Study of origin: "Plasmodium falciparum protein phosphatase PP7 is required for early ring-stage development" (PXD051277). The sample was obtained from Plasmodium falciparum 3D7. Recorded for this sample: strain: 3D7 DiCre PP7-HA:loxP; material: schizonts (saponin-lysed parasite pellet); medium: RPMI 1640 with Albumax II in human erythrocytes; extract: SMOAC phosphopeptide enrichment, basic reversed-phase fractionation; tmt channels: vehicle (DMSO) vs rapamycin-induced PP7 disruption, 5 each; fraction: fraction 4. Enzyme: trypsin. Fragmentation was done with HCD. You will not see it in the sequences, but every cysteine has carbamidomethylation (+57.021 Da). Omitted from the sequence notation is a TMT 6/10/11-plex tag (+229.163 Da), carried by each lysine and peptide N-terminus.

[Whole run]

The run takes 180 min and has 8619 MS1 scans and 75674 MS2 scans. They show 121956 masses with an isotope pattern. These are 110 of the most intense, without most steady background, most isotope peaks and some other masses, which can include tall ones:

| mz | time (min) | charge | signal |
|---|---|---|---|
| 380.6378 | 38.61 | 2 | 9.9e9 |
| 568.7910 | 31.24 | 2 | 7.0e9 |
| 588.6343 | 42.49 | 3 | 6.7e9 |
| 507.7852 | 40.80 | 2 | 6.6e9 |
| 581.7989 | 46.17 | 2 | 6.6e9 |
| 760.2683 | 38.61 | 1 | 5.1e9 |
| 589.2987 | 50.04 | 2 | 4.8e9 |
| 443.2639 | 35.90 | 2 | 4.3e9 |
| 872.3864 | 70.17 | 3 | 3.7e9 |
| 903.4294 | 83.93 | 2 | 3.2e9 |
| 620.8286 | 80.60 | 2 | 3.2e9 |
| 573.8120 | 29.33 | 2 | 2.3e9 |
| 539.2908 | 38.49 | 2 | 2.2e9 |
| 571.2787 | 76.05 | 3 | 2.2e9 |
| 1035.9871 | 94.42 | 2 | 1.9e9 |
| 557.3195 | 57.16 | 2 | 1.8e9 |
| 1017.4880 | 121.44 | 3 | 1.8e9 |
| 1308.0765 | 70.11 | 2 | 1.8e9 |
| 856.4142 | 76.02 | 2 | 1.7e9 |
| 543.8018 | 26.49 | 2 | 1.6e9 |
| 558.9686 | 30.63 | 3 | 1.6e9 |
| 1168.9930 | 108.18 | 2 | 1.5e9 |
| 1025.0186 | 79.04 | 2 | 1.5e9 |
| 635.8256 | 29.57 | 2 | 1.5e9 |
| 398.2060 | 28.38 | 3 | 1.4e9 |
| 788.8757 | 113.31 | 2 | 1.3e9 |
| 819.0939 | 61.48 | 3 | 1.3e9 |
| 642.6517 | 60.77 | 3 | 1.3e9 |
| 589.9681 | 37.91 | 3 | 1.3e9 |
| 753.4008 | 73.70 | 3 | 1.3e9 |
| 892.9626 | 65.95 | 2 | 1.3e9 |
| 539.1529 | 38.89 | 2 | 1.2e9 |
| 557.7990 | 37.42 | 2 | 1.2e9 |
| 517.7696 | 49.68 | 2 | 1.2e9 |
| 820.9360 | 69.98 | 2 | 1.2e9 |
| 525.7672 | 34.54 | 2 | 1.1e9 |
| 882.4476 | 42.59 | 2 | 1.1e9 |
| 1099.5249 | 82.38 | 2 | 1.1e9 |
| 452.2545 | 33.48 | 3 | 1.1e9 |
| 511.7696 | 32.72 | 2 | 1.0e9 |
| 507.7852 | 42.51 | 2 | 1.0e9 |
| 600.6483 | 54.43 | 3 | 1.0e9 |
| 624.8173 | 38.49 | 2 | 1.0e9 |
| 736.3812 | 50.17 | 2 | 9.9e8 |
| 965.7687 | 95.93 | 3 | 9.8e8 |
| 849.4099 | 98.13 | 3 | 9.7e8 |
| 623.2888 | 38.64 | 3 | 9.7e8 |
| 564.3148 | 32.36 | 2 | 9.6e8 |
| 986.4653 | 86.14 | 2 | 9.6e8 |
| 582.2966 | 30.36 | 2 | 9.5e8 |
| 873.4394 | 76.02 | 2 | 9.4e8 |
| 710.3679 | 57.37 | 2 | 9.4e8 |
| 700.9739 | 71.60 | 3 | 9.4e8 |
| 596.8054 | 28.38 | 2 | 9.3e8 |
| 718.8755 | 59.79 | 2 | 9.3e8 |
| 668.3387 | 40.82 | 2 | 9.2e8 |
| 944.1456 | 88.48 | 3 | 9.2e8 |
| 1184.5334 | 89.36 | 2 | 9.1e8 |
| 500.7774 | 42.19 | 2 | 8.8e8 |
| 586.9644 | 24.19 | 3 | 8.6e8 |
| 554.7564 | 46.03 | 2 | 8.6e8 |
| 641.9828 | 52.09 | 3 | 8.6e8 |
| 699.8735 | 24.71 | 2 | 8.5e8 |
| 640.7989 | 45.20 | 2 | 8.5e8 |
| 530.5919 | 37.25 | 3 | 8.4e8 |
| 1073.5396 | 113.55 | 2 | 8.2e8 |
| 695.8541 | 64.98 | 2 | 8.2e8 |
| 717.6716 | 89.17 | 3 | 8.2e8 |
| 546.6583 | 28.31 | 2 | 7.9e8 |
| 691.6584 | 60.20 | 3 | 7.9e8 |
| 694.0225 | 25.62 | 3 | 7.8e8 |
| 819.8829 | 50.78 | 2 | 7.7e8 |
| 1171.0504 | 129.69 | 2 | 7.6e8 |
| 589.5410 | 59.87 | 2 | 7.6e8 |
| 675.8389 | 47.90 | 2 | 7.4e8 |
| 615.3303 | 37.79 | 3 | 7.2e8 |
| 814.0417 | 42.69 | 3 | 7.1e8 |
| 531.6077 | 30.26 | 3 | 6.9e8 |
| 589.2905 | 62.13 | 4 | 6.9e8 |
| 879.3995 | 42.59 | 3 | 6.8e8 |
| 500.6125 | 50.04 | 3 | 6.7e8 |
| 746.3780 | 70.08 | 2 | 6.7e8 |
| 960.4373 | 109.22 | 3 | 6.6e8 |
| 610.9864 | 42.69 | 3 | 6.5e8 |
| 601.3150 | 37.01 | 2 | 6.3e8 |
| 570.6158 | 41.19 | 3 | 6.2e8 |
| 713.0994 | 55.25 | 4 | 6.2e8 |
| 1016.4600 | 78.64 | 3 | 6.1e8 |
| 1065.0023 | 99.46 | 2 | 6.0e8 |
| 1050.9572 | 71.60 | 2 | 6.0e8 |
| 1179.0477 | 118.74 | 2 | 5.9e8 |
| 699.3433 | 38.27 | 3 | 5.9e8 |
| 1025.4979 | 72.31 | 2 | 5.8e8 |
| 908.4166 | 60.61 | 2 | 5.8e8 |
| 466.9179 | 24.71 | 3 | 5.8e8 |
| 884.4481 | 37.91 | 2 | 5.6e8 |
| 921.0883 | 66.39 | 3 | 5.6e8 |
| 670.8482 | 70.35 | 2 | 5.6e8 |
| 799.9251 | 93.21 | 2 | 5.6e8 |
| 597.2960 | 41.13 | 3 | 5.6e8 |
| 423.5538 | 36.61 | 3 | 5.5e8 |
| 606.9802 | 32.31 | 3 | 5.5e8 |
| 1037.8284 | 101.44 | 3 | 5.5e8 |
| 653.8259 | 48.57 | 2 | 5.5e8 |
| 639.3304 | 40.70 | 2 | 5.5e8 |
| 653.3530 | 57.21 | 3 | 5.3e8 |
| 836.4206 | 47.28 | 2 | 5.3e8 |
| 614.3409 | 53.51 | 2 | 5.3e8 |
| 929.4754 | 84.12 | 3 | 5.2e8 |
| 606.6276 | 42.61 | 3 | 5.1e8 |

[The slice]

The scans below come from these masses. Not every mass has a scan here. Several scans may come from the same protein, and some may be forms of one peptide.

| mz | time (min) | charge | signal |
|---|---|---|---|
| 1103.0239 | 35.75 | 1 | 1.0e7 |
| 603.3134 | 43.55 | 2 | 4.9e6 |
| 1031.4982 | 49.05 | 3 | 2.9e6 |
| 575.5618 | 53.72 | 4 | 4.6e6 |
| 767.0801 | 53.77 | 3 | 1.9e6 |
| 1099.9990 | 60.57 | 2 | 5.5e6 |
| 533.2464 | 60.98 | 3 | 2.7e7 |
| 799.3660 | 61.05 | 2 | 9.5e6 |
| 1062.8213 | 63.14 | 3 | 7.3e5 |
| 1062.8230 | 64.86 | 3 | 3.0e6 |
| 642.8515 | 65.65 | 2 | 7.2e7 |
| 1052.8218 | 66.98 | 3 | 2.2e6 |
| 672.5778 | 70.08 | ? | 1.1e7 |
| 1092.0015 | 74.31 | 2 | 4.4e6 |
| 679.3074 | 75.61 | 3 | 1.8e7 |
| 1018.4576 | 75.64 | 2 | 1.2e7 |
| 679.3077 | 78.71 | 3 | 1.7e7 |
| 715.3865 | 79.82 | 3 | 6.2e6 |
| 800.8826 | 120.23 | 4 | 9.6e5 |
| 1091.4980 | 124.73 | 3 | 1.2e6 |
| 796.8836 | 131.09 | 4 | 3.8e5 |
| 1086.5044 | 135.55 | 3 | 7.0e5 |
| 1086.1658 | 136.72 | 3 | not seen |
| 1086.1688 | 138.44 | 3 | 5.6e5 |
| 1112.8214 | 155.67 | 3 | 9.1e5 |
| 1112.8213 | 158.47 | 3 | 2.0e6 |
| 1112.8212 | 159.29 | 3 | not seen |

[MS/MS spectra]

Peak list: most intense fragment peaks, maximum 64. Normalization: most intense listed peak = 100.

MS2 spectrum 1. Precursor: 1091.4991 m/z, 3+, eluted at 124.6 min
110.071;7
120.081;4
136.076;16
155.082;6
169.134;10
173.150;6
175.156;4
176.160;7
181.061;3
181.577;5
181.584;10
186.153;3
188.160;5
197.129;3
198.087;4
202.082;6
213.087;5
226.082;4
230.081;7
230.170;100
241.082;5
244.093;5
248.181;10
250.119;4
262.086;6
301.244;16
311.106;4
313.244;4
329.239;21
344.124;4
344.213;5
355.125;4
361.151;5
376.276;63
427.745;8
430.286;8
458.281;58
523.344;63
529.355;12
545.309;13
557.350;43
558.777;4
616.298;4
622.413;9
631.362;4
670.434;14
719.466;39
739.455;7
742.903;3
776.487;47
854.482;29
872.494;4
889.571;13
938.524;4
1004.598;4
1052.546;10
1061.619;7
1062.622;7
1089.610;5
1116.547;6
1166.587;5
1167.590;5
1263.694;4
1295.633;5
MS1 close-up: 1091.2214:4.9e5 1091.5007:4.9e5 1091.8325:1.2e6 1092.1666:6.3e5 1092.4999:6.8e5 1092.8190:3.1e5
Fragment assignments: 376.276 = y1 +K, 523.344 = y2 +F, 622.413 = y3 +V, 719.466 = y4 +P, 776.487 = y5 +G, 889.571 = y6 +L, 1004.598 = y7 +D, 1061.619 = y8 +G, 329.239 = b1 +V, 458.281 = b2 +E, 557.350 = b3 +V, 670.434 = b4 +L, 739.455 = b5-H3PO4, 854.482 = b6-H3PO4, 1116.547 = b8-H3PO4, 301.244 = a1, 430.286 = a2, 529.355 = a3, 155.082 = GP internal, 169.134 = PV-CO internal, 197.129 = PV internal, 202.082 = NS internal, 226.082 = NE-H2O internal, 244.093 = NE internal, 262.086 = M[Oxidation]N internal, 311.106 = YM[Oxidation] internal, 120.081 = F immonium, 136.076 = Y immonium, 230.170 = tag ion, 1062.622 = y8 isotope
Call: VEVLS[Phospho]DM[Oxidation]DNEENYM[Oxidation]NSGDLGPVFK
Reliability: 0.90
Lower-ranked matches: VEVLSDM[Oxidation]DNEENYM[Oxidation]NS[Phospho]GDLGPVFK (0.05)
The fragments leave the site open.
Source protein: Rhoptry surface protein CERLI1 (CERLI1, O96188)

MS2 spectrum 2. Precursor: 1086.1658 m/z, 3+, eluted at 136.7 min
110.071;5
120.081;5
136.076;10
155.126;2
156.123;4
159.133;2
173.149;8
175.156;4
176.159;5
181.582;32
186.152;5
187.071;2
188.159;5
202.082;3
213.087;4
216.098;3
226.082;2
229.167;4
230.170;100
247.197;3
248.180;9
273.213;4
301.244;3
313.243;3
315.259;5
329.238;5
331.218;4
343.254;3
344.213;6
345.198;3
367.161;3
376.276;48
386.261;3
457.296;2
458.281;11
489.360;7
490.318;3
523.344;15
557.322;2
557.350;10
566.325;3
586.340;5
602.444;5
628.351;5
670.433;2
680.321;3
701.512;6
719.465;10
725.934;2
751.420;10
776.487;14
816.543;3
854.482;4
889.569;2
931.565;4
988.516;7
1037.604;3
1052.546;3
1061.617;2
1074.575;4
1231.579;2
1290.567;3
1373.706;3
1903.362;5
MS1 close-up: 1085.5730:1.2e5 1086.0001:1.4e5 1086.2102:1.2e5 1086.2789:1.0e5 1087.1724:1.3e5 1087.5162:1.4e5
Relative to scan 1, the neutral mass is about 16.00 Da lighter. Shared peaks include that scan's b3, b4, y1, y2, y4, y5, y6 and y8.
Fragment assignments: 376.276 = y1 +K, 523.344 = y2 +F, 719.465 = y4 +PV, 776.487 = y5 +G, 889.569 = y6 +L, 1061.617 = y8 +GD, 329.238 = b1 +V, 458.281 = b2 +E, 557.350 = b3 +V, 670.433 = b4 +L, 854.482 = b6-H3PO4, 301.244 = a1, 120.081 = F immonium, 136.076 = Y immonium, 230.170 = tag ion
Call: VEVLS[Phospho]DM[Oxidation]DNEENYMNSGDLGPVFK
Reliability: 0.65
Lower-ranked matches: VEVLSDM[Oxidation]DNEENYMNS[Phospho]GDLGPVFK (0.10); VEVLS[Phospho]DMDNEENYM[Oxidation]NSGDLGPVFK (0.10)
The fragments leave the site open.
Source protein: Rhoptry surface protein CERLI1 (CERLI1, O96188)

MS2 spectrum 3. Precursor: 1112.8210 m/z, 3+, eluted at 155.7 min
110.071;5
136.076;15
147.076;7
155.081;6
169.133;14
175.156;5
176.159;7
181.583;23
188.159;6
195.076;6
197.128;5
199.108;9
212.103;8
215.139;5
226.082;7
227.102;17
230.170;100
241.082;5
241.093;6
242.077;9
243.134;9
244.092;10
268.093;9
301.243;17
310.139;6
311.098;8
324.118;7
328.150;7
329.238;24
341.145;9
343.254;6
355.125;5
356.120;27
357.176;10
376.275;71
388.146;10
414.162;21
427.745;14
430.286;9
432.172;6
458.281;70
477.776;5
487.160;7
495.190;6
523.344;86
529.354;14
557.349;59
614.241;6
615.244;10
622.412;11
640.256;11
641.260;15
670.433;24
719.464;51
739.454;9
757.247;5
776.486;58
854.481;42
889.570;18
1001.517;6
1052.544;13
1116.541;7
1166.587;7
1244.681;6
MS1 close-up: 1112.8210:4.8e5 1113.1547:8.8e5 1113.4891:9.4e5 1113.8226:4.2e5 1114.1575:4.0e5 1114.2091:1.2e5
Against scan 1, this peptide measures about 63.97 Da heavier. Recurring here: scan 1's b3, b4, y1, y2, y3, y4, y5 and y6.
Fragment assignments: 376.275 = y1 +K, 523.344 = y2 +F, 622.412 = y3 +V, 719.464 = y4 +P, 776.486 = y5 +G, 889.570 = y6 +L, 329.238 = b1 +V, 458.281 = b2 +E, 557.349 = b3 +V, 670.433 = b4 +L, 1244.681 = y10-H3PO4, 739.454 = b5-H3PO4, 854.481 = b6-H3PO4, 1001.517 = b7-H3PO4, 1116.541 = b8-H3PO4, 301.243 = a1, 430.286 = a2, 529.354 = a3, 155.081 = GP internal, 169.133 = PV-CO internal, 197.128 = PV internal, 226.082 = NE-H2O internal, 244.092 = NE internal, 136.076 = Y immonium, 230.170 = tag ion
Call: VEVLS[Phospho]DM[Oxidation]DNEENYMNS[Phospho]GDLGPVFK
Reliability: 0.95
Lower-ranked matches: VEVLS[Phospho]DM[Oxidation]DNEENY[Phospho]MNSGDLGPVFK (0.05)
The fragments leave the site open.
Source protein: Rhoptry surface protein CERLI1 (CERLI1, O96188)

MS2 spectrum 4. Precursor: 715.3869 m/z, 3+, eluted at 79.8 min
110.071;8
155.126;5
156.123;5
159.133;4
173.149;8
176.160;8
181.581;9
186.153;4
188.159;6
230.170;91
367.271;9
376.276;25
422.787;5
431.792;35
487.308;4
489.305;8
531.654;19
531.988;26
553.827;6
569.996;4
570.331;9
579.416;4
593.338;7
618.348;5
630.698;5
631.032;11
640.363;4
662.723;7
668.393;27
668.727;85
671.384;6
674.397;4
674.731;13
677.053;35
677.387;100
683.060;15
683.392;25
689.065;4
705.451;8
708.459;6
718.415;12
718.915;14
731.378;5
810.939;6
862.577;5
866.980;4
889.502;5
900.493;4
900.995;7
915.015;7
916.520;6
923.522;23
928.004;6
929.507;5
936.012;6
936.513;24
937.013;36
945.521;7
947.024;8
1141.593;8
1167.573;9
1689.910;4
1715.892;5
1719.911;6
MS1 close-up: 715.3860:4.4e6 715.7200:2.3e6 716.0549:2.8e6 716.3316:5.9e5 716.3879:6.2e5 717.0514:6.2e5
Fragment assignments: 376.276 = y1 +K, 367.271 = y2++ +K, 862.577 = y3 +E, 431.792 = y3++, 489.305 = y4++ +D, 553.827 = y5++ +E, 618.348 = y6++ +E, 422.787 = y3-H2O++, 230.170 = tag ion
Call: GS[Phospho]INNLEEDEKK isolated at M+1
Reliability: 0.60
Source protein: Glutamate dehydrogenase, putative (PF3D7_0802000, Q8IAM0), if the peptide is right

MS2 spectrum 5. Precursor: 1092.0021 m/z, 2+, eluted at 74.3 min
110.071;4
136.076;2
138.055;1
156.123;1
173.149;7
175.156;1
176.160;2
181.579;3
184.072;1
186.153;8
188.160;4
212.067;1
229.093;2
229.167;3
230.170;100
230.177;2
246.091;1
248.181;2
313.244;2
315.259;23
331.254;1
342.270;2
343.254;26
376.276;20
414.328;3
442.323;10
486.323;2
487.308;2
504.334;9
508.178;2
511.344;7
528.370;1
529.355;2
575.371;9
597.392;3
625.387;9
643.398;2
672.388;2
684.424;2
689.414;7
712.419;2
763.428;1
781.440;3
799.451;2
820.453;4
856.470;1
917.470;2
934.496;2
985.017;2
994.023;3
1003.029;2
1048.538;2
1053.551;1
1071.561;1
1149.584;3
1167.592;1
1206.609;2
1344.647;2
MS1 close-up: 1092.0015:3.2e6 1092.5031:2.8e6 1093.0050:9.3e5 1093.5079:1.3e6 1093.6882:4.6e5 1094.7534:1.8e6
Fragment assignments: 376.276 = y1 +K, 504.334 = y2 +Q, 575.371 = y3 +A, 689.414 = y4 +N, 820.453 = y5 +M, 934.496 = y6 +N, 1048.538 = y7 +N, 1149.584 = y8 +T, 1206.609 = y9 +G, 343.254 = b1 +I, 442.323 = b2 +V, 529.355 = b3 +S, 643.398 = b4 +N, 486.323 = y2-H2O, 487.308 = y2-NH3, 672.388 = y4-NH3, 917.470 = y6-NH3, 511.344 = b3-H2O, 625.387 = b4-H2O, 712.419 = b5-H3PO4, 315.259 = a1, 414.328 = a2, 229.093 = NN internal, 246.091 = NM internal, 230.170 = tag ion
Call: IVSNS[Phospho]S[Phospho]GTNNMNAQK
Reliability: 0.50
Lower-ranked matches: IVSNS[Phospho]SGT[Phospho]NNMNAQK (0.35); IVSNSS[Phospho]GT[Phospho]NNMNAQK (0.10)
The fragments leave the site open.
Source protein: Glutamate dehydrogenase, putative (PF3D7_0802000, Q8IAM0)

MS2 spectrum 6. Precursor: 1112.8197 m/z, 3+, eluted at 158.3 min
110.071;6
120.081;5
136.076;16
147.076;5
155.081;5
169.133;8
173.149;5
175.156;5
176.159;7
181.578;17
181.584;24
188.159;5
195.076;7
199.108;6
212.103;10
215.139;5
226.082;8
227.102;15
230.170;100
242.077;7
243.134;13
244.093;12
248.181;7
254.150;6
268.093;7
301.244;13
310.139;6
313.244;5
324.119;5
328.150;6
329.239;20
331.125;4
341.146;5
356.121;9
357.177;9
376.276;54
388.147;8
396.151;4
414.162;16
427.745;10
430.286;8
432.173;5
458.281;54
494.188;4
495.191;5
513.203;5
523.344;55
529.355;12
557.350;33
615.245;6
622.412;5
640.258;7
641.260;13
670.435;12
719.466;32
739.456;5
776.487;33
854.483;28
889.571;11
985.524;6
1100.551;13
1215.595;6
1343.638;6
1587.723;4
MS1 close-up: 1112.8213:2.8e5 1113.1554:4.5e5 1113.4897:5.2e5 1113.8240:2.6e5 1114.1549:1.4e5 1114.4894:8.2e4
The same precursor as scan 3, but 3 min later. A modification may sit on another residue here, which would move the fragments between the two sites. The peaks in common include scan 3's b3, b4, y1, y2, y3, y4, y5 and y6.
Fragment assignments: 376.276 = y1 +K, 523.344 = y2 +F, 622.412 = y3 +V, 719.466 = y4 +P, 776.487 = y5 +G, 889.571 = y6 +L, 329.239 = b1 +V, 458.281 = b2 +E, 557.350 = b3 +V, 670.435 = b4 +L, 739.456 = b5-H3PO4, 854.483 = b6-H3PO4, 985.524 = b7-H3PO4, 1100.551 = b8-H3PO4, 1343.638 = b10-H3PO4, 301.244 = a1, 430.286 = a2, 529.355 = a3, 155.081 = GP internal, 226.082 = NE-H2O internal, 244.093 = NE internal, 254.150 = GPV internal, 120.081 = F immonium, 136.076 = Y immonium, 230.170 = tag ion
Call: VEVLS[Phospho]DMDNEENYM[Oxidation]NS[Phospho]GDLGPVFK
Reliability: 0.99
Source protein: Rhoptry surface protein CERLI1 (CERLI1, O96188)

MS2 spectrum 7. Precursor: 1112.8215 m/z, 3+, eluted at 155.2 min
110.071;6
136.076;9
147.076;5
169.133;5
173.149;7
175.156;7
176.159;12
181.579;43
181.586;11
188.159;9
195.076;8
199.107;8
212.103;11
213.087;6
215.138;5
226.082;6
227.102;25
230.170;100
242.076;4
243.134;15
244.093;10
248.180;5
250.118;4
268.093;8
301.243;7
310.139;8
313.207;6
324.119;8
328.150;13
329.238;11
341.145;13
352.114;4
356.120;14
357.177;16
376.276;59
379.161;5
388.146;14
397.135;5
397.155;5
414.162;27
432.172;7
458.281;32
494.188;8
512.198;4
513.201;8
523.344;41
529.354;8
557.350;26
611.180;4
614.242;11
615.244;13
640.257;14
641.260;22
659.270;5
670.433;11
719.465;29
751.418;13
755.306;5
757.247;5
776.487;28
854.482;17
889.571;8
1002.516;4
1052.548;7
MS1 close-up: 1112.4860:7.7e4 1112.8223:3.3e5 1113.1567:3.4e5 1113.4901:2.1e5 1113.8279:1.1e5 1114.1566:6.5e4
Same precursor as scan 3. Shared peaks include scan 3's b2, b3, b4, y1, y2, y4, y5 and y6.
Fragment assignments: 376.276 = y1 +K, 523.344 = y2 +F, 719.465 = y4 +PV, 776.487 = y5 +G, 889.571 = y6 +L, 329.238 = b1 +V, 458.281 = b2 +E, 557.350 = b3 +V, 670.433 = b4 +L, 854.482 = b6-H3PO4, 301.243 = a1, 529.354 = a3, 136.076 = Y immonium, 230.170 = tag ion
Call: VEVLS[Phospho]DM[Oxidation]DNEENYMNS[Phospho]GDLGPVFK
Reliability: 0.55
Lower-ranked matches: VEVLS[Phospho]DM[Oxidation]DNEENY[Phospho]MNSGDLGPVFK (0.30)
The fragments leave the site open.
Source protein: Rhoptry surface protein CERLI1 (CERLI1, O96188)

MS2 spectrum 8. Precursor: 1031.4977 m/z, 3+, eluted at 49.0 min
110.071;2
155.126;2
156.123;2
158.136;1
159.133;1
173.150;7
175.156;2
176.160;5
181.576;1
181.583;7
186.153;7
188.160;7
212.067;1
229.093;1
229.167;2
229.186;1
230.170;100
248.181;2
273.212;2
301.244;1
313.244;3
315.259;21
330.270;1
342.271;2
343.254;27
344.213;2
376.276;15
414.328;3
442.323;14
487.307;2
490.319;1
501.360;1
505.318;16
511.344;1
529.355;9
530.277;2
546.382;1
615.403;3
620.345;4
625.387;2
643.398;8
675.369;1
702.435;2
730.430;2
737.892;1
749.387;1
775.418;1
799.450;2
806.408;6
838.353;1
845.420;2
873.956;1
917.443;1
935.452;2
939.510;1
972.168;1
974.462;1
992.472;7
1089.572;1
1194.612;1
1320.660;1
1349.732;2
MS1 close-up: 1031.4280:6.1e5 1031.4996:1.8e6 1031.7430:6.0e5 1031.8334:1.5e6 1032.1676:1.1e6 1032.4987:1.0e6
Fragment assignments: 376.276 = y1 +K, 505.318 = y2 +E, 620.345 = y3 +D, 749.387 = y4 +E, 806.408 = y5 +G, 935.452 = y6 +E, 992.472 = y7 +G, 1349.732 = y8 +K, 675.369 = y8++, 343.254 = b1 +I, 442.323 = b2 +V, 529.355 = b3 +S, 643.398 = b4 +N, 730.430 = b5 +S, 487.307 = y2-H2O, 917.443 = y6-H2O, 974.462 = y7-H2O, 511.344 = b3-H2O, 625.387 = b4-H2O, 799.450 = b6-H3PO4, 315.259 = a1, 414.328 = a2, 501.360 = a3, 615.403 = a4, 702.435 = a5, 229.093 = NN internal, 230.170 = tag ion
Call: IVSNSS[Phospho]GTNNM[Oxidation]NAQKGEGEDEK
Reliability: 0.75
Lower-ranked matches: IVSNSSGT[Phospho]NNM[Oxidation]NAQKGEGEDEK (0.20)
The fragments leave the site open.
Source protein: Glutamate dehydrogenase, putative (PF3D7_0802000, Q8IAM0)

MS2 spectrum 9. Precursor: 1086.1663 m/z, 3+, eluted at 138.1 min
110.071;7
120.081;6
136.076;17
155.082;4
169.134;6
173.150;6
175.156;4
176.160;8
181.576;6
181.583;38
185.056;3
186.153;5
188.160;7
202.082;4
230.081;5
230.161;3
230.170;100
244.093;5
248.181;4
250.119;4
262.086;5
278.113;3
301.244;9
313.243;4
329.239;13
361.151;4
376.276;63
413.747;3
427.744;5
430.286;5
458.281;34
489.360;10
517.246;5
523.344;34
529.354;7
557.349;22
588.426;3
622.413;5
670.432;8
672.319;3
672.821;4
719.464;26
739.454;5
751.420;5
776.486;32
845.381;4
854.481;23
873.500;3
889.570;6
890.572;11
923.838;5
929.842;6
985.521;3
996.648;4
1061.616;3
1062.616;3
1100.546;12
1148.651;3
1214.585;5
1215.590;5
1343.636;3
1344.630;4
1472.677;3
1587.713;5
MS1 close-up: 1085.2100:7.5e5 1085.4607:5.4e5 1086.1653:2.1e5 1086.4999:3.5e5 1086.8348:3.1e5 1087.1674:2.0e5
Compared with scan 1, this peptide measures about 16.00 Da lighter. Shared peaks include scan 1's b4, y1, y2, y3, y4, y5, y6 and y8.
Fragment assignments: 376.276 = y1 +K, 523.344 = y2 +F, 622.413 = y3 +V, 719.464 = y4 +P, 776.486 = y5 +G, 889.570 = y6 +L, 1061.616 = y8 +GD, 1148.651 = y9 +S, 329.239 = b1 +V, 458.281 = b2 +E, 557.349 = b3 +V, 670.432 = b4 +L, 739.454 = b5-H2O, 854.481 = b6-H2O, 985.521 = b7-H2O, 1100.546 = b8-H2O, 1214.585 = b9-H2O, 1343.636 = b10-H2O, 1344.630 = b10-NH3, 1472.677 = b11-H2O, 1587.713 = b12-NH3, 301.244 = a1, 430.286 = a2, 529.354 = a3, 155.082 = GP internal, 202.082 = NS internal, 244.093 = NE internal, 262.086 = M[Oxidation]N internal, 120.081 = F immonium, 136.076 = Y immonium, 230.170 = tag ion, 1062.616 = y8 isotope, 1215.590 = b9-H2O isotope
Call: VEVLSDMDNEENY[Phospho]M[Oxidation]NSGDLGPVFK
Reliability: 0.50
Lower-ranked matches: VEVLS[Phospho]DM[Oxidation]DNEENYMNSGDLGPVFK (0.45)
The fragments leave the site open.
Source protein: Rhoptry surface protein CERLI1 (CERLI1, O96188)

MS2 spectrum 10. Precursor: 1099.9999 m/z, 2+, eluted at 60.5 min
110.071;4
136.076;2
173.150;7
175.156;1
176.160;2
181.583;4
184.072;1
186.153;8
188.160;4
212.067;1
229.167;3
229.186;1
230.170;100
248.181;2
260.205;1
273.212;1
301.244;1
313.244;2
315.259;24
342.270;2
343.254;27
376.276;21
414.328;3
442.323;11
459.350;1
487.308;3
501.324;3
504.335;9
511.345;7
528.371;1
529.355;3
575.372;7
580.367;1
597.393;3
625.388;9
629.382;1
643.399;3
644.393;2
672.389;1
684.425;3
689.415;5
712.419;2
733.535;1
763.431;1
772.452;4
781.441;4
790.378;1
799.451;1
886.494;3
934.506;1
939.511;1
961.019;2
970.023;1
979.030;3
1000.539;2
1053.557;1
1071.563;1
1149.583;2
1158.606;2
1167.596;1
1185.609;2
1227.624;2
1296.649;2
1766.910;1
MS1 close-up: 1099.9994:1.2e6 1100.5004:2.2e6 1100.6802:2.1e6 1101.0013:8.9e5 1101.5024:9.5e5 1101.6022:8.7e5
Fragment assignments: 376.276 = y1 +K, 504.335 = y2 +Q, 575.372 = y3 +A, 689.415 = y4 +N, 343.254 = b1 +I, 442.323 = b2 +V, 529.355 = b3 +S, 643.399 = b4 +N, 487.308 = y2-NH3, 672.389 = y4-NH3, 772.452 = y5-CH4SO, 886.494 = y6-CH4SO, 1000.539 = y7-CH4SO, 511.345 = b3-H2O, 625.388 = b4-H2O, 712.419 = b5-H3PO4, 799.451 = b6-H3PO4, 315.259 = a1, 414.328 = a2, 230.170 = tag ion
Call: IVSNS[Phospho]SGT[Phospho]NNM[Oxidation]NAQK
Reliability: 0.70
Lower-ranked matches: IVSNSS[Phospho]GT[Phospho]NNM[Oxidation]NAQK (0.20); IVSNS[Phospho]S[Phospho]GTNNM[Oxidation]NAQK (0.05)
The fragments leave the site open.
Source protein: Glutamate dehydrogenase, putative (PF3D7_0802000, Q8IAM0)

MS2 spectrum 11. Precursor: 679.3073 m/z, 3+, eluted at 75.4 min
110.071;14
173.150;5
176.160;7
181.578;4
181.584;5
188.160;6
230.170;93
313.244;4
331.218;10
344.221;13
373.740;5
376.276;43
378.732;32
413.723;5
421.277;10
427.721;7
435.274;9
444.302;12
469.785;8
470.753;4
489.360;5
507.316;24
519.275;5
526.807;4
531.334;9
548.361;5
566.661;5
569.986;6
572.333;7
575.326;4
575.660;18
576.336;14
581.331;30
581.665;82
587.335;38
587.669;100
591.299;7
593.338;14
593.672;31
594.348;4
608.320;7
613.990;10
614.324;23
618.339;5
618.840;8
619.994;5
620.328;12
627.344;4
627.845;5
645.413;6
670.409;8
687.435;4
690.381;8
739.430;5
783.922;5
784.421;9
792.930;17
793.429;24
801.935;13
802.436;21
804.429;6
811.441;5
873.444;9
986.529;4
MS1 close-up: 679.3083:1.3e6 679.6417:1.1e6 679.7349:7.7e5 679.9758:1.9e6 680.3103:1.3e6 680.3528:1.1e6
Fragment assignments: 376.276 = y1 +K, 507.316 = y2 +M, 331.218 = b1 +T, 444.302 = b2 +L, 531.334 = b3 +S, 687.435 = b4 +R, 344.221 = b4++, 427.721 = b5++ +S[Phospho], 576.336 = y3-H3PO4, 690.381 = y4-H3PO4, 804.429 = y5-H3PO4, 670.409 = b4-NH3, 378.732 = b5-H3PO4++, 435.274 = b6-H3PO4++, 230.170 = tag ion
Call: TLSRS[Phospho]LS[Phospho]NNS[Phospho]MK
Reliability: 0.99
Source protein: Rhoptry surface protein CERLI1 (CERLI1, O96188)

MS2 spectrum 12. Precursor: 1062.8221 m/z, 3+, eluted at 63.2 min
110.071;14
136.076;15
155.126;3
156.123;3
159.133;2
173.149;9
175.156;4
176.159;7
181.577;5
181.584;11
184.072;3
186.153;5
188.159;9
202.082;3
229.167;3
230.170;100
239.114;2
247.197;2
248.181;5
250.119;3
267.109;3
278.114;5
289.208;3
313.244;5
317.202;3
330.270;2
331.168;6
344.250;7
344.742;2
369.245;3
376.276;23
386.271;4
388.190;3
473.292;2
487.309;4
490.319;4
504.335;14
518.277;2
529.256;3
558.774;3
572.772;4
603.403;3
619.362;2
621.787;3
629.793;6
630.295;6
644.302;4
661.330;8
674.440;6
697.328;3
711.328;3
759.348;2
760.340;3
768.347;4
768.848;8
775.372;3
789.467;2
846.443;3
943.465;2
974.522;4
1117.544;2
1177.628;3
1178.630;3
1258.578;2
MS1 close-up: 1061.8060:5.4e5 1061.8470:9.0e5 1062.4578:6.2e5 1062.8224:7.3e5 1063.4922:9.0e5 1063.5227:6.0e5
Fragment assignments: 376.276 = y1 +K, 504.335 = y2 +Q, 603.403 = y3 +V, 674.440 = y4 +A, 789.467 = y5 +D, 1177.628 = y9, 386.271 = b1 +R, 661.330 = b3 +CD, 331.168 = b3++, 775.372 = b4 +N, 388.190 = b4++, 487.309 = y2-NH3, 644.302 = b3-NH3, 943.465 = b6-H3PO4, 529.256 = b7-H3PO4++, 572.772 = b8-H3PO4++, 1258.578 = b9-H3PO4, 629.793 = b9-H3PO4++, 711.328 = b10-H3PO4++, 768.347 = b11-H3PO4++, 136.076 = Y immonium, 230.170 = tag ion, 630.295 = b9-H3PO4++ isotope, 1178.630 = y9 isotope
Call: RCDNVS[Phospho]NSNYNYVNGTTEDAVQK
Reliability: 0.85
Lower-ranked matches: RCDNVSNS[Phospho]NYNYVNGTTEDAVQK (0.10)
The fragments leave the site open.
Source protein: Glutamate dehydrogenase, putative (PF3D7_0802000, Q8IAM0)

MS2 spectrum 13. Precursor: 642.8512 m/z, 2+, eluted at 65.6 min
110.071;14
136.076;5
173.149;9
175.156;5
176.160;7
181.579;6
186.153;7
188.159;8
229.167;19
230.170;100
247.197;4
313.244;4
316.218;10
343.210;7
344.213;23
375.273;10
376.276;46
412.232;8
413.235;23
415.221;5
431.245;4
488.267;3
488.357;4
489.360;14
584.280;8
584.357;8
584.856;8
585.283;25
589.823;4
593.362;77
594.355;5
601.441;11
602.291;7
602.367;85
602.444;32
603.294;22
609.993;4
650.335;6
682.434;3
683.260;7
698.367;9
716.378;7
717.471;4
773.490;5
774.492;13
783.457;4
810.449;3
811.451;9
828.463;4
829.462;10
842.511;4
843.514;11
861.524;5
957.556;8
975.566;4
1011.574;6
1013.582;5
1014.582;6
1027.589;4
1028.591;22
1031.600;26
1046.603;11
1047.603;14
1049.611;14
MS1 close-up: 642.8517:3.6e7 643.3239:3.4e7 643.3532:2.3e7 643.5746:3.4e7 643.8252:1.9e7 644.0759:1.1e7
Fragment assignments: 376.276 = y1 +K, 489.360 = y2 +L, 602.444 = y3 +L, 717.471 = y4 +D, 774.492 = y5 +G, 344.213 = b1 +N, 683.260 = b4 +S[Phospho]GD, 843.514 = y6-H3PO4, 413.235 = b2-H3PO4, 585.283 = b4-H3PO4, 698.367 = b5-H3PO4, 811.451 = b6-H3PO4, 316.218 = a1, 230.170 = tag ion
Call: NS[Phospho]GDLLK
Reliability: 0.99
Source protein: Glutamate dehydrogenase, putative (PF3D7_0802000, Q8IAM0)

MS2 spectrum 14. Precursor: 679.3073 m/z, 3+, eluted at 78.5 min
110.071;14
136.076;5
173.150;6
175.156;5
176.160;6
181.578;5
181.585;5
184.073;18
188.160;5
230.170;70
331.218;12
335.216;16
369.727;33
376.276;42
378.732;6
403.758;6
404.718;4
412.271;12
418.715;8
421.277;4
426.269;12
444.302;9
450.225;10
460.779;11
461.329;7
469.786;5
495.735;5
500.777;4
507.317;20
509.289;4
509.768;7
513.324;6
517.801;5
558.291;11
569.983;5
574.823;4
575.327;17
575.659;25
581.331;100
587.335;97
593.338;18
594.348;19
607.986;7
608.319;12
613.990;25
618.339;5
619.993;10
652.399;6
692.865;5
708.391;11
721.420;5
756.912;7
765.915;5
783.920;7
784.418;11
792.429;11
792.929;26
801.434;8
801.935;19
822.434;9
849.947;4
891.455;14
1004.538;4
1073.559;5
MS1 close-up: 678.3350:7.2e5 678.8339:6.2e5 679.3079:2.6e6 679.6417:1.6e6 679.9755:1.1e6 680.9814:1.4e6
Same precursor as scan 11, but 3 min later. A modification may sit on another residue here, which would move the fragments between the two sites. The peaks in common include scan 11's b1, b2, y1 and y2.
Fragment assignments: 376.276 = y1 +K, 507.317 = y2 +M, 594.348 = y3 +S, 708.391 = y4 +N, 822.434 = y5 +N, 331.218 = b1 +T, 444.302 = b2 +L, 891.455 = y6-H3PO4, 1004.538 = y7-H3PO4, 513.324 = b3-H3PO4, 335.216 = b4-H3PO4++, 418.715 = b5-H3PO4++, 230.170 = tag ion
Call: TLS[Phospho]RS[Phospho]LS[Phospho]NNSMK
Reliability: 0.98
Source protein: Rhoptry surface protein CERLI1 (CERLI1, O96188)

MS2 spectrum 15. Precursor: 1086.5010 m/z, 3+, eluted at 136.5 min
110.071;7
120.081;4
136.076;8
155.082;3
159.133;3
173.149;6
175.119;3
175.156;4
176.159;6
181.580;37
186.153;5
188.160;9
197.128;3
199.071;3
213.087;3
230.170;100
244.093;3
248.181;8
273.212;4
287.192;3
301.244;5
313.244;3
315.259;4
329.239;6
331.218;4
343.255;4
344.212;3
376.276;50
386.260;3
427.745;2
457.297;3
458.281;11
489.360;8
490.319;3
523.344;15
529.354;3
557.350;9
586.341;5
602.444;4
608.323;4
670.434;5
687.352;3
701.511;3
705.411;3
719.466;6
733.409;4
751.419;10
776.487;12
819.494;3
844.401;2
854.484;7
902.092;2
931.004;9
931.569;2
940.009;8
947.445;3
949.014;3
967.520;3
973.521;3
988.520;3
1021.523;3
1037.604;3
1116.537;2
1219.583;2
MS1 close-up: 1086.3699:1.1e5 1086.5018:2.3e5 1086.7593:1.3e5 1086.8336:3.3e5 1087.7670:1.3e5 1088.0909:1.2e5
Fragment assignments: 376.276 = y1 +K, 523.344 = y2 +F, 719.466 = y4 +PV, 776.487 = y5 +G, 329.239 = b1 +V, 458.281 = b2 +E, 557.350 = b3 +V, 670.434 = b4 +L, 854.484 = b6-H3PO4, 301.244 = a1, 529.354 = a3, 120.081 = F immonium, 136.076 = Y immonium, 230.170 = tag ion
Call: VEVLS[Phospho]DMDNEENYM[Oxidation]NSGDLGPVFK isolated at M+1
Reliability: 0.60
Lower-ranked matches: VEVLSDMDNEENYM[Oxidation]NS[Phospho]GDLGPVFK isolated at M+1 (0.15); VEVLSDM[Oxidation]DNEENY[Phospho]MNSGDLGPVFK isolated at M+1 (0.10)
The fragments leave the site open.
Source protein: Rhoptry surface protein CERLI1 (CERLI1, O96188)

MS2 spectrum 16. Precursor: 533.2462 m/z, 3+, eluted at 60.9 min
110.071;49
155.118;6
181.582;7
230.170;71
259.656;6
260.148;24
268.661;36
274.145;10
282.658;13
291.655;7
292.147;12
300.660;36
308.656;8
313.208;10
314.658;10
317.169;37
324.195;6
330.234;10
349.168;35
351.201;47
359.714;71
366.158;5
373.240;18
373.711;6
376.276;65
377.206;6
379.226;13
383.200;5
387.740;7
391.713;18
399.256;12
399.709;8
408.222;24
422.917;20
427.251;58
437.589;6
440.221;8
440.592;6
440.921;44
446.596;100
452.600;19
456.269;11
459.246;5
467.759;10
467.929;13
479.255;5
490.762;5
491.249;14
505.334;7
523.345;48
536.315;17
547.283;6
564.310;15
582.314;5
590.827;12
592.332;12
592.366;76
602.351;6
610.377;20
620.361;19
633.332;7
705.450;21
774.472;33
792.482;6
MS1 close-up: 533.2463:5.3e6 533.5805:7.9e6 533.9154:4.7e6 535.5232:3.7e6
Fragment assignments: 376.276 = y1 +K, 523.345 = y2 +F, 377.206 = b1 +M[Oxidation], 491.249 = b2 +N, 314.658 = b3++ +H, 505.334 = y2-H2O, 592.366 = y3-H3PO4, 705.450 = y4-H3PO4, 427.251 = b2-CH4SO, 564.310 = b3-CH4SO, 349.168 = b4-H3PO4++, 110.071 = H immonium, 230.170 = tag ion
Call: M[Oxidation]NHS[Phospho]LS[Phospho]FK
Reliability: 0.99
Source protein: Glutamate dehydrogenase, putative (PF3D7_0802000, Q8IAM0)

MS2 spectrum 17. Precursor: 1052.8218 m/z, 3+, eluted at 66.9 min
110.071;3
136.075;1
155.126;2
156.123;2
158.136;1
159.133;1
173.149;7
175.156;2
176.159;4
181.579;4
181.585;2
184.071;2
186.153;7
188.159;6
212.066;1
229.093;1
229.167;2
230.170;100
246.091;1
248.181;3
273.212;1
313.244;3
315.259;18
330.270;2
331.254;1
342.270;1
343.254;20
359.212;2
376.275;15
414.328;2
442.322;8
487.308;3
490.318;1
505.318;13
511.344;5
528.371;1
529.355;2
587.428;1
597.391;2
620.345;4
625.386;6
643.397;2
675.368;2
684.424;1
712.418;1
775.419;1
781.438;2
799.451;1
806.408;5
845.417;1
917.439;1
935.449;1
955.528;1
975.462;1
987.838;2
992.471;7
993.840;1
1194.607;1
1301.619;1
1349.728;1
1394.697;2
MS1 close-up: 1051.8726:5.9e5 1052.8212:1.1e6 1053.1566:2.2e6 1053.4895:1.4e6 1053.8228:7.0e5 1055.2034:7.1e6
Fragment assignments: 376.275 = y1 +K, 505.318 = y2 +E, 620.345 = y3 +D, 806.408 = y5 +GE, 935.449 = y6 +E, 992.471 = y7 +G, 1349.728 = y8 +K, 675.368 = y8++, 343.254 = b1 +I, 442.322 = b2 +V, 529.355 = b3 +S, 643.397 = b4 +N, 487.308 = y2-H2O, 917.439 = y6-H2O, 511.344 = b3-H2O, 625.386 = b4-H2O, 712.418 = b5-H3PO4, 799.451 = b6-H3PO4, 315.259 = a1, 414.328 = a2, 230.170 = tag ion
Call: IVSNS[Phospho]SGT[Phospho]NNMNAQKGEGEDEK
Reliability: 0.65
Lower-ranked matches: IVSNSS[Phospho]GT[Phospho]NNMNAQKGEGEDEK (0.25); IVSNS[Phospho]S[Phospho]GTNNMNAQKGEGEDEK (0.10)
The fragments leave the site open.
Source protein: Glutamate dehydrogenase, putative (PF3D7_0802000, Q8IAM0)

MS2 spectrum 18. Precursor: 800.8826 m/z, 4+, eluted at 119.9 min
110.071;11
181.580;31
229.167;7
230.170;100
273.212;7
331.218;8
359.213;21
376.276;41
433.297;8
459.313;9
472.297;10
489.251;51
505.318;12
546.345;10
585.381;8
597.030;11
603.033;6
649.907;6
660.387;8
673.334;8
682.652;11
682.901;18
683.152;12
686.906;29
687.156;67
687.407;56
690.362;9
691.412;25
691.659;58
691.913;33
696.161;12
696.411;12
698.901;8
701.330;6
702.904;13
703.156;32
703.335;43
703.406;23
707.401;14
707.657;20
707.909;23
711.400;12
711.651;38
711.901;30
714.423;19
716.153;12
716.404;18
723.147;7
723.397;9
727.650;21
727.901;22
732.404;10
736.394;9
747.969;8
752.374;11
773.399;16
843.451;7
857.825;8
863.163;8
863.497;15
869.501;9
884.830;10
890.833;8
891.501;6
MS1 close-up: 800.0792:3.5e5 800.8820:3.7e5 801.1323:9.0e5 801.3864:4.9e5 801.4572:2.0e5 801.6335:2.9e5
Fragment assignments: 376.276 = y1 +K, 359.213 = b1 +E, 472.297 = b2 +I, 585.381 = b3 +L, 714.423 = b4 +E, 649.907 = b7++ +INK, 459.313 = y2-CH4SO, 696.411 = b4-H2O, 747.969 = b9-H3PO4++, 331.218 = a1, 230.170 = tag ion
Call: EILEINKT[Phospho]LSRS[Phospho]LS[Phospho]NNS[Phospho]M[Oxidation]K
Reliability: 0.20
Lower-ranked matches: EILEINKT[Phospho]LS[Phospho]RSLS[Phospho]NNS[Phospho]M[Oxidation]K (0.15); EILEINKT[Phospho]LS[Phospho]RS[Phospho]LS[Phospho]NNSM[Oxidation]K (0.15); EILEINKTLS[Phospho]RS[Phospho]LS[Phospho]NNS[Phospho]M[Oxidation]K (0.10)
The fragments leave the site open.
Source protein: Rhoptry surface protein CERLI1 (CERLI1, O96188), if the peptide is right

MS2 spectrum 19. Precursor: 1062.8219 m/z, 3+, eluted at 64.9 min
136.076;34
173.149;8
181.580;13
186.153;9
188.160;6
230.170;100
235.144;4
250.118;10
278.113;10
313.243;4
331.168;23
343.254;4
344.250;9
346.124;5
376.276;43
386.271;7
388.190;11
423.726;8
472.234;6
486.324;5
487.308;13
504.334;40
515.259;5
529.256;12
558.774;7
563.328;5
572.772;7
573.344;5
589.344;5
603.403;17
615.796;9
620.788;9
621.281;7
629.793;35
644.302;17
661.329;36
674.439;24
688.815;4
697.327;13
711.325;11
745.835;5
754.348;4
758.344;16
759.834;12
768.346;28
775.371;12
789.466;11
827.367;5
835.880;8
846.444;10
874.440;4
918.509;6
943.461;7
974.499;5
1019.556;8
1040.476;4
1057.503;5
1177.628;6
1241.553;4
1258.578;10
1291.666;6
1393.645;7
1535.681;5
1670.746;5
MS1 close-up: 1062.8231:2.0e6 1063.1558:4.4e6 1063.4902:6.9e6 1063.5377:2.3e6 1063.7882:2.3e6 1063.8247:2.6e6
Same precursor as scan 12, but 2 min later. Shared peaks include that scan's b4, b4++, y1, y2, y3, y4, y5 and y9.
Fragment assignments: 376.276 = y1 +K, 504.334 = y2 +Q, 603.403 = y3 +V, 674.439 = y4 +A, 789.466 = y5 +D, 918.509 = y6 +E, 1019.556 = y7 +T, 1177.628 = y9 +GT, 1291.666 = y10 +N, 386.271 = b1 +R, 661.329 = b3 +CD, 331.168 = b3++, 775.371 = b4 +N, 388.190 = b4++, 874.440 = b5 +V, 486.324 = y2-H2O, 487.308 = y2-NH3, 644.302 = b3-NH3, 758.344 = b4-NH3, 943.461 = b6-H3PO4, 472.234 = b6-H3PO4++, 1057.503 = b7-H3PO4, 529.256 = b7-H3PO4++, 572.772 = b8-H3PO4++, 1258.578 = b9-H3PO4, 629.793 = b9-H3PO4++, 711.325 = b10-H3PO4++, 1535.681 = b11-H3PO4, 768.346 = b11-H3PO4++, 846.444 = a5, 250.118 = NY-CO internal, 278.113 = NY internal, 346.124 = TED internal, 136.076 = Y immonium, 230.170 = tag ion
Call: RCDNVS[Phospho]NSNYNYVNGTTEDAVQK
Reliability: 0.99
Source protein: Glutamate dehydrogenase, putative (PF3D7_0802000, Q8IAM0)

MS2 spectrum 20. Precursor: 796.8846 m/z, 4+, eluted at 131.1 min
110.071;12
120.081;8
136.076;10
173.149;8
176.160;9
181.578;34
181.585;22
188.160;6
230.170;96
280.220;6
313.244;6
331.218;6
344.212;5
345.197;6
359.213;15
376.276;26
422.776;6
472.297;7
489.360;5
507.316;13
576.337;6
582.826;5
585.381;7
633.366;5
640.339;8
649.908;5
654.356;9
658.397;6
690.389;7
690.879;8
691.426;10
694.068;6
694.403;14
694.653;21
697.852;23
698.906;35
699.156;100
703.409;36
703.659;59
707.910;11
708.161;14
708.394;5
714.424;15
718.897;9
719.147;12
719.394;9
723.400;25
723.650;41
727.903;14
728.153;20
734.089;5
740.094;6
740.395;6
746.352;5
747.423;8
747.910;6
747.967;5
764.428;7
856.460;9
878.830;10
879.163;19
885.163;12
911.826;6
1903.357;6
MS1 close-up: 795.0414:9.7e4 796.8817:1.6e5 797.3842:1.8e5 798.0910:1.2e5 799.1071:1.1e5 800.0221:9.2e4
Fragment assignments: 376.276 = y1 +K, 507.316 = y2 +M, 359.213 = b1 +E, 472.297 = b2 +I, 585.381 = b3 +L, 714.424 = b4 +E, 649.908 = b7++ +INK, 576.337 = y3-H3PO4, 691.426 = b8-H3PO4++, 747.967 = b9-H3PO4++, 331.218 = a1, 230.170 = tag ion
Call: EILEINKT[Phospho]LSRS[Phospho]LS[Phospho]NNS[Phospho]MK
Reliability: 0.40
Lower-ranked matches: EILEINKT[Phospho]LS[Phospho]RSLS[Phospho]NNS[Phospho]MK (0.20); EILEINKT[Phospho]LS[Phospho]RS[Phospho]LSNNS[Phospho]MK (0.15); EILEINKT[Phospho]LS[Phospho]RS[Phospho]LS[Phospho]NNSMK (0.15)
The fragments leave the site open.
Source protein: Rhoptry surface protein CERLI1 (CERLI1, O96188)

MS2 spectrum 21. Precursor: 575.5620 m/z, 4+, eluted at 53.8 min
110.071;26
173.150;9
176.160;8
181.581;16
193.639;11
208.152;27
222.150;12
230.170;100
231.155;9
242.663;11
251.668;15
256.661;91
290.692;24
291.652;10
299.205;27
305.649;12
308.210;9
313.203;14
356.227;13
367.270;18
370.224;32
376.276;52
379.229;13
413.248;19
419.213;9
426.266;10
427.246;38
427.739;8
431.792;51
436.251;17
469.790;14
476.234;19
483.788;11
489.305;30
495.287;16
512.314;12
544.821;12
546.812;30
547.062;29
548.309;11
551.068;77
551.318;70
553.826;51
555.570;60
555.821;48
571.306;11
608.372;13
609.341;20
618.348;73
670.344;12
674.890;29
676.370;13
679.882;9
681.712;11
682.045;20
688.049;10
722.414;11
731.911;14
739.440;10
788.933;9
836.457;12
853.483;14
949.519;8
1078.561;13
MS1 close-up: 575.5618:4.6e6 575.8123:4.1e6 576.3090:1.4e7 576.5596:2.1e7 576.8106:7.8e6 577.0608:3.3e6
Fragment assignments: 376.276 = y1 +K, 367.270 = y2++ +K, 431.792 = y3++ +E, 489.305 = y4++ +D, 553.826 = y5++ +E, 618.348 = y6++ +E, 674.890 = y7++ +L, 731.911 = y8++ +N, 788.933 = y9++ +N, 193.639 = b1++ +R, 222.150 = b2++ +G, 305.649 = b3++ +S[Phospho], 419.213 = b5++ +IN, 476.234 = b6++ +N, 544.821 = y5-H2O++, 609.341 = y6-H2O++, 426.266 = b2-NH3, 512.314 = b3-H3PO4, 256.661 = b3-H3PO4++, 313.203 = b4-H3PO4++, 739.440 = b5-H3PO4, 370.224 = b5-H3PO4++, 853.483 = b6-H3PO4, 427.246 = b6-H3PO4++, 483.788 = b7-H3PO4++, 548.309 = b8-H3PO4++, 670.344 = b10-H3PO4++, 551.068 = precursor-H3PO4++++, 571.306 = precursor-NH3++++, 230.170 = tag ion, 551.318 = precursor-H3PO4++++ isotope
Call: RGS[Phospho]INNLEEDEKK
Reliability: 0.99
Source protein: Glutamate dehydrogenase, putative (PF3D7_0802000, Q8IAM0)

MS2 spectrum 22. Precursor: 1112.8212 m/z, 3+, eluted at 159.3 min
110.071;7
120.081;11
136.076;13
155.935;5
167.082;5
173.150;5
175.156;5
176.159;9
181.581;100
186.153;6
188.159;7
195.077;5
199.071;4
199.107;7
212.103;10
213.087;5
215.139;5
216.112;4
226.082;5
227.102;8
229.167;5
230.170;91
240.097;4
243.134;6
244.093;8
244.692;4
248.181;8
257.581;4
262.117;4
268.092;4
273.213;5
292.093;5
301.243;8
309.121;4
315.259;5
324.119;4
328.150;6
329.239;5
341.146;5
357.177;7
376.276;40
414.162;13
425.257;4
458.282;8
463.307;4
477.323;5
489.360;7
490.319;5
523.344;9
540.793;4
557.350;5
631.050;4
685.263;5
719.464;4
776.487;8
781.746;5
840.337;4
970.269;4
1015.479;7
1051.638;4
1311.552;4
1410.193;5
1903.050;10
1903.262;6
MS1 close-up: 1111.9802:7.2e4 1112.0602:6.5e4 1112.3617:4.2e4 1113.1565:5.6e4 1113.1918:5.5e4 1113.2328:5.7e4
Same precursor as scan 3, but 4 min later. The peaks in common include scan 3's b1, b2, b3, y1, y2, y4 and y5.
Fragment assignments: 376.276 = y1 +K, 523.344 = y2 +F, 719.464 = y4 +PV, 776.487 = y5 +G, 329.239 = b1 +V, 458.282 = b2 +E, 557.350 = b3 +V, 301.243 = a1, 120.081 = F immonium, 136.076 = Y immonium, 230.170 = tag ion
Call: VEVLS[Phospho]DM[Oxidation]DNEENYMNS[Phospho]GDLGPVFK
Reliability: 0.65
Lower-ranked matches: VEVLS[Phospho]DM[Oxidation]DNEENY[Phospho]MNSGDLGPVFK (0.10); VEVLSDM[Oxidation]DNEENY[Phospho]MNS[Phospho]GDLGPVFK (0.05); VEVLS[Phospho]DMDNEENY[Phospho]M[Oxidation]NSGDLGPVFK (0.05)
The fragments leave the site open.
Source protein: Rhoptry surface protein CERLI1 (CERLI1, O96188)

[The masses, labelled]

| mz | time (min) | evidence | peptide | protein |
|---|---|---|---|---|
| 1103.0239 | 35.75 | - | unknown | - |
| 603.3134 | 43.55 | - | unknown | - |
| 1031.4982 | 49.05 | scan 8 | IVSNSS[Phospho]GTNNM[Oxidation]NAQKGEGEDEK (site uncertain) | Glutamate dehydrogenase, putative (Q8IAM0) |
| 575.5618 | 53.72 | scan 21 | RGS[Phospho]INNLEEDEKK | Glutamate dehydrogenase, putative (Q8IAM0) |
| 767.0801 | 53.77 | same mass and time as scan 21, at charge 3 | RGS[Phospho]INNLEEDEKK | Glutamate dehydrogenase, putative (Q8IAM0) |
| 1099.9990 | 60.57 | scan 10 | IVSNS[Phospho]SGT[Phospho]NNM[Oxidation]NAQK (site uncertain) | Glutamate dehydrogenase, putative (Q8IAM0) |
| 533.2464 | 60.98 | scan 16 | M[Oxidation]NHS[Phospho]LS[Phospho]FK | Glutamate dehydrogenase, putative (Q8IAM0) |
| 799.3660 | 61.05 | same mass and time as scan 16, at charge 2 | M[Oxidation]NHS[Phospho]LS[Phospho]FK | Glutamate dehydrogenase, putative (Q8IAM0) |
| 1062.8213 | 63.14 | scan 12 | RCDNVS[Phospho]NSNYNYVNGTTEDAVQK (site uncertain) | Glutamate dehydrogenase, putative (Q8IAM0) |
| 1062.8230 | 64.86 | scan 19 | RCDNVS[Phospho]NSNYNYVNGTTEDAVQK | Glutamate dehydrogenase, putative (Q8IAM0) |
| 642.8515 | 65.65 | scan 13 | NS[Phospho]GDLLK | Glutamate dehydrogenase, putative (Q8IAM0) |
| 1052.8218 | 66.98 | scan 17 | IVSNS[Phospho]SGT[Phospho]NNMNAQKGEGEDEK (site uncertain) | Glutamate dehydrogenase, putative (Q8IAM0) |
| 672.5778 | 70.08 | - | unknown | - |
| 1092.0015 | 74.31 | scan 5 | IVSNS[Phospho]S[Phospho]GTNNMNAQK (site uncertain) | Glutamate dehydrogenase, putative (Q8IAM0) |
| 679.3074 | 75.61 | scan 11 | TLSRS[Phospho]LS[Phospho]NNS[Phospho]MK | CERLI1 |
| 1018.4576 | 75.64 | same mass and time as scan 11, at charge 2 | TLSRS[Phospho]LS[Phospho]NNS[Phospho]MK | CERLI1 |
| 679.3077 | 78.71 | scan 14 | TLS[Phospho]RS[Phospho]LS[Phospho]NNSMK | CERLI1 |
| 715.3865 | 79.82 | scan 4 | GS[Phospho]INNLEEDEKK isolated at M+1 (uncertain) | Glutamate dehydrogenase, putative (Q8IAM0), if the peptide is right |
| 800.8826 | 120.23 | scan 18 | EILEINKT[Phospho]LSRS[Phospho]LS[Phospho]NNS[Phospho]M[Oxidation]K (only a guess) | CERLI1, if the peptide is right |
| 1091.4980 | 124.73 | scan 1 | VEVLS[Phospho]DM[Oxidation]DNEENYM[Oxidation]NSGDLGPVFK (site uncertain) | CERLI1 |
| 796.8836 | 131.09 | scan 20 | EILEINKT[Phospho]LSRS[Phospho]LS[Phospho]NNS[Phospho]MK (site uncertain) | CERLI1 |
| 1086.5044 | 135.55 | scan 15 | VEVLS[Phospho]DMDNEENYM[Oxidation]NSGDLGPVFK isolated at M+1 (site uncertain) | CERLI1 |
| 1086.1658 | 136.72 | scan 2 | VEVLS[Phospho]DM[Oxidation]DNEENYMNSGDLGPVFK (site uncertain) | CERLI1 |
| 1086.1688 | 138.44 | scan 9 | VEVLSDMDNEENY[Phospho]M[Oxidation]NSGDLGPVFK (site uncertain) | CERLI1 |
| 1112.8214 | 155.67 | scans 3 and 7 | VEVLS[Phospho]DM[Oxidation]DNEENYMNS[Phospho]GDLGPVFK (site uncertain) | CERLI1 |
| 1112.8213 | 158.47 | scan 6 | VEVLS[Phospho]DMDNEENYM[Oxidation]NS[Phospho]GDLGPVFK | CERLI1 |
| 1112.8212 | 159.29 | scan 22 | VEVLS[Phospho]DM[Oxidation]DNEENYMNS[Phospho]GDLGPVFK (site uncertain) | CERLI1 |

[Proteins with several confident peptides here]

- Scans 1, 2, 3, 6, 7, 9, 11, 14, 15, 20 and 22: 3 peptides of Rhoptry surface protein CERLI1 (CERLI1, O96188). These scans cover residues 384-402 and 412-435 of its 446 residues. Scan 18 may belong here too.
- Scans 5, 8, 10, 12, 13, 16, 17, 19 and 21: 6 peptides of Glutamate dehydrogenase, putative (PF3D7_0802000, Q8IAM0). These scans cover residues 459-465, 769-790, 809-831 and 1200-1220 of its 1397 residues. Scan 4 may belong here too.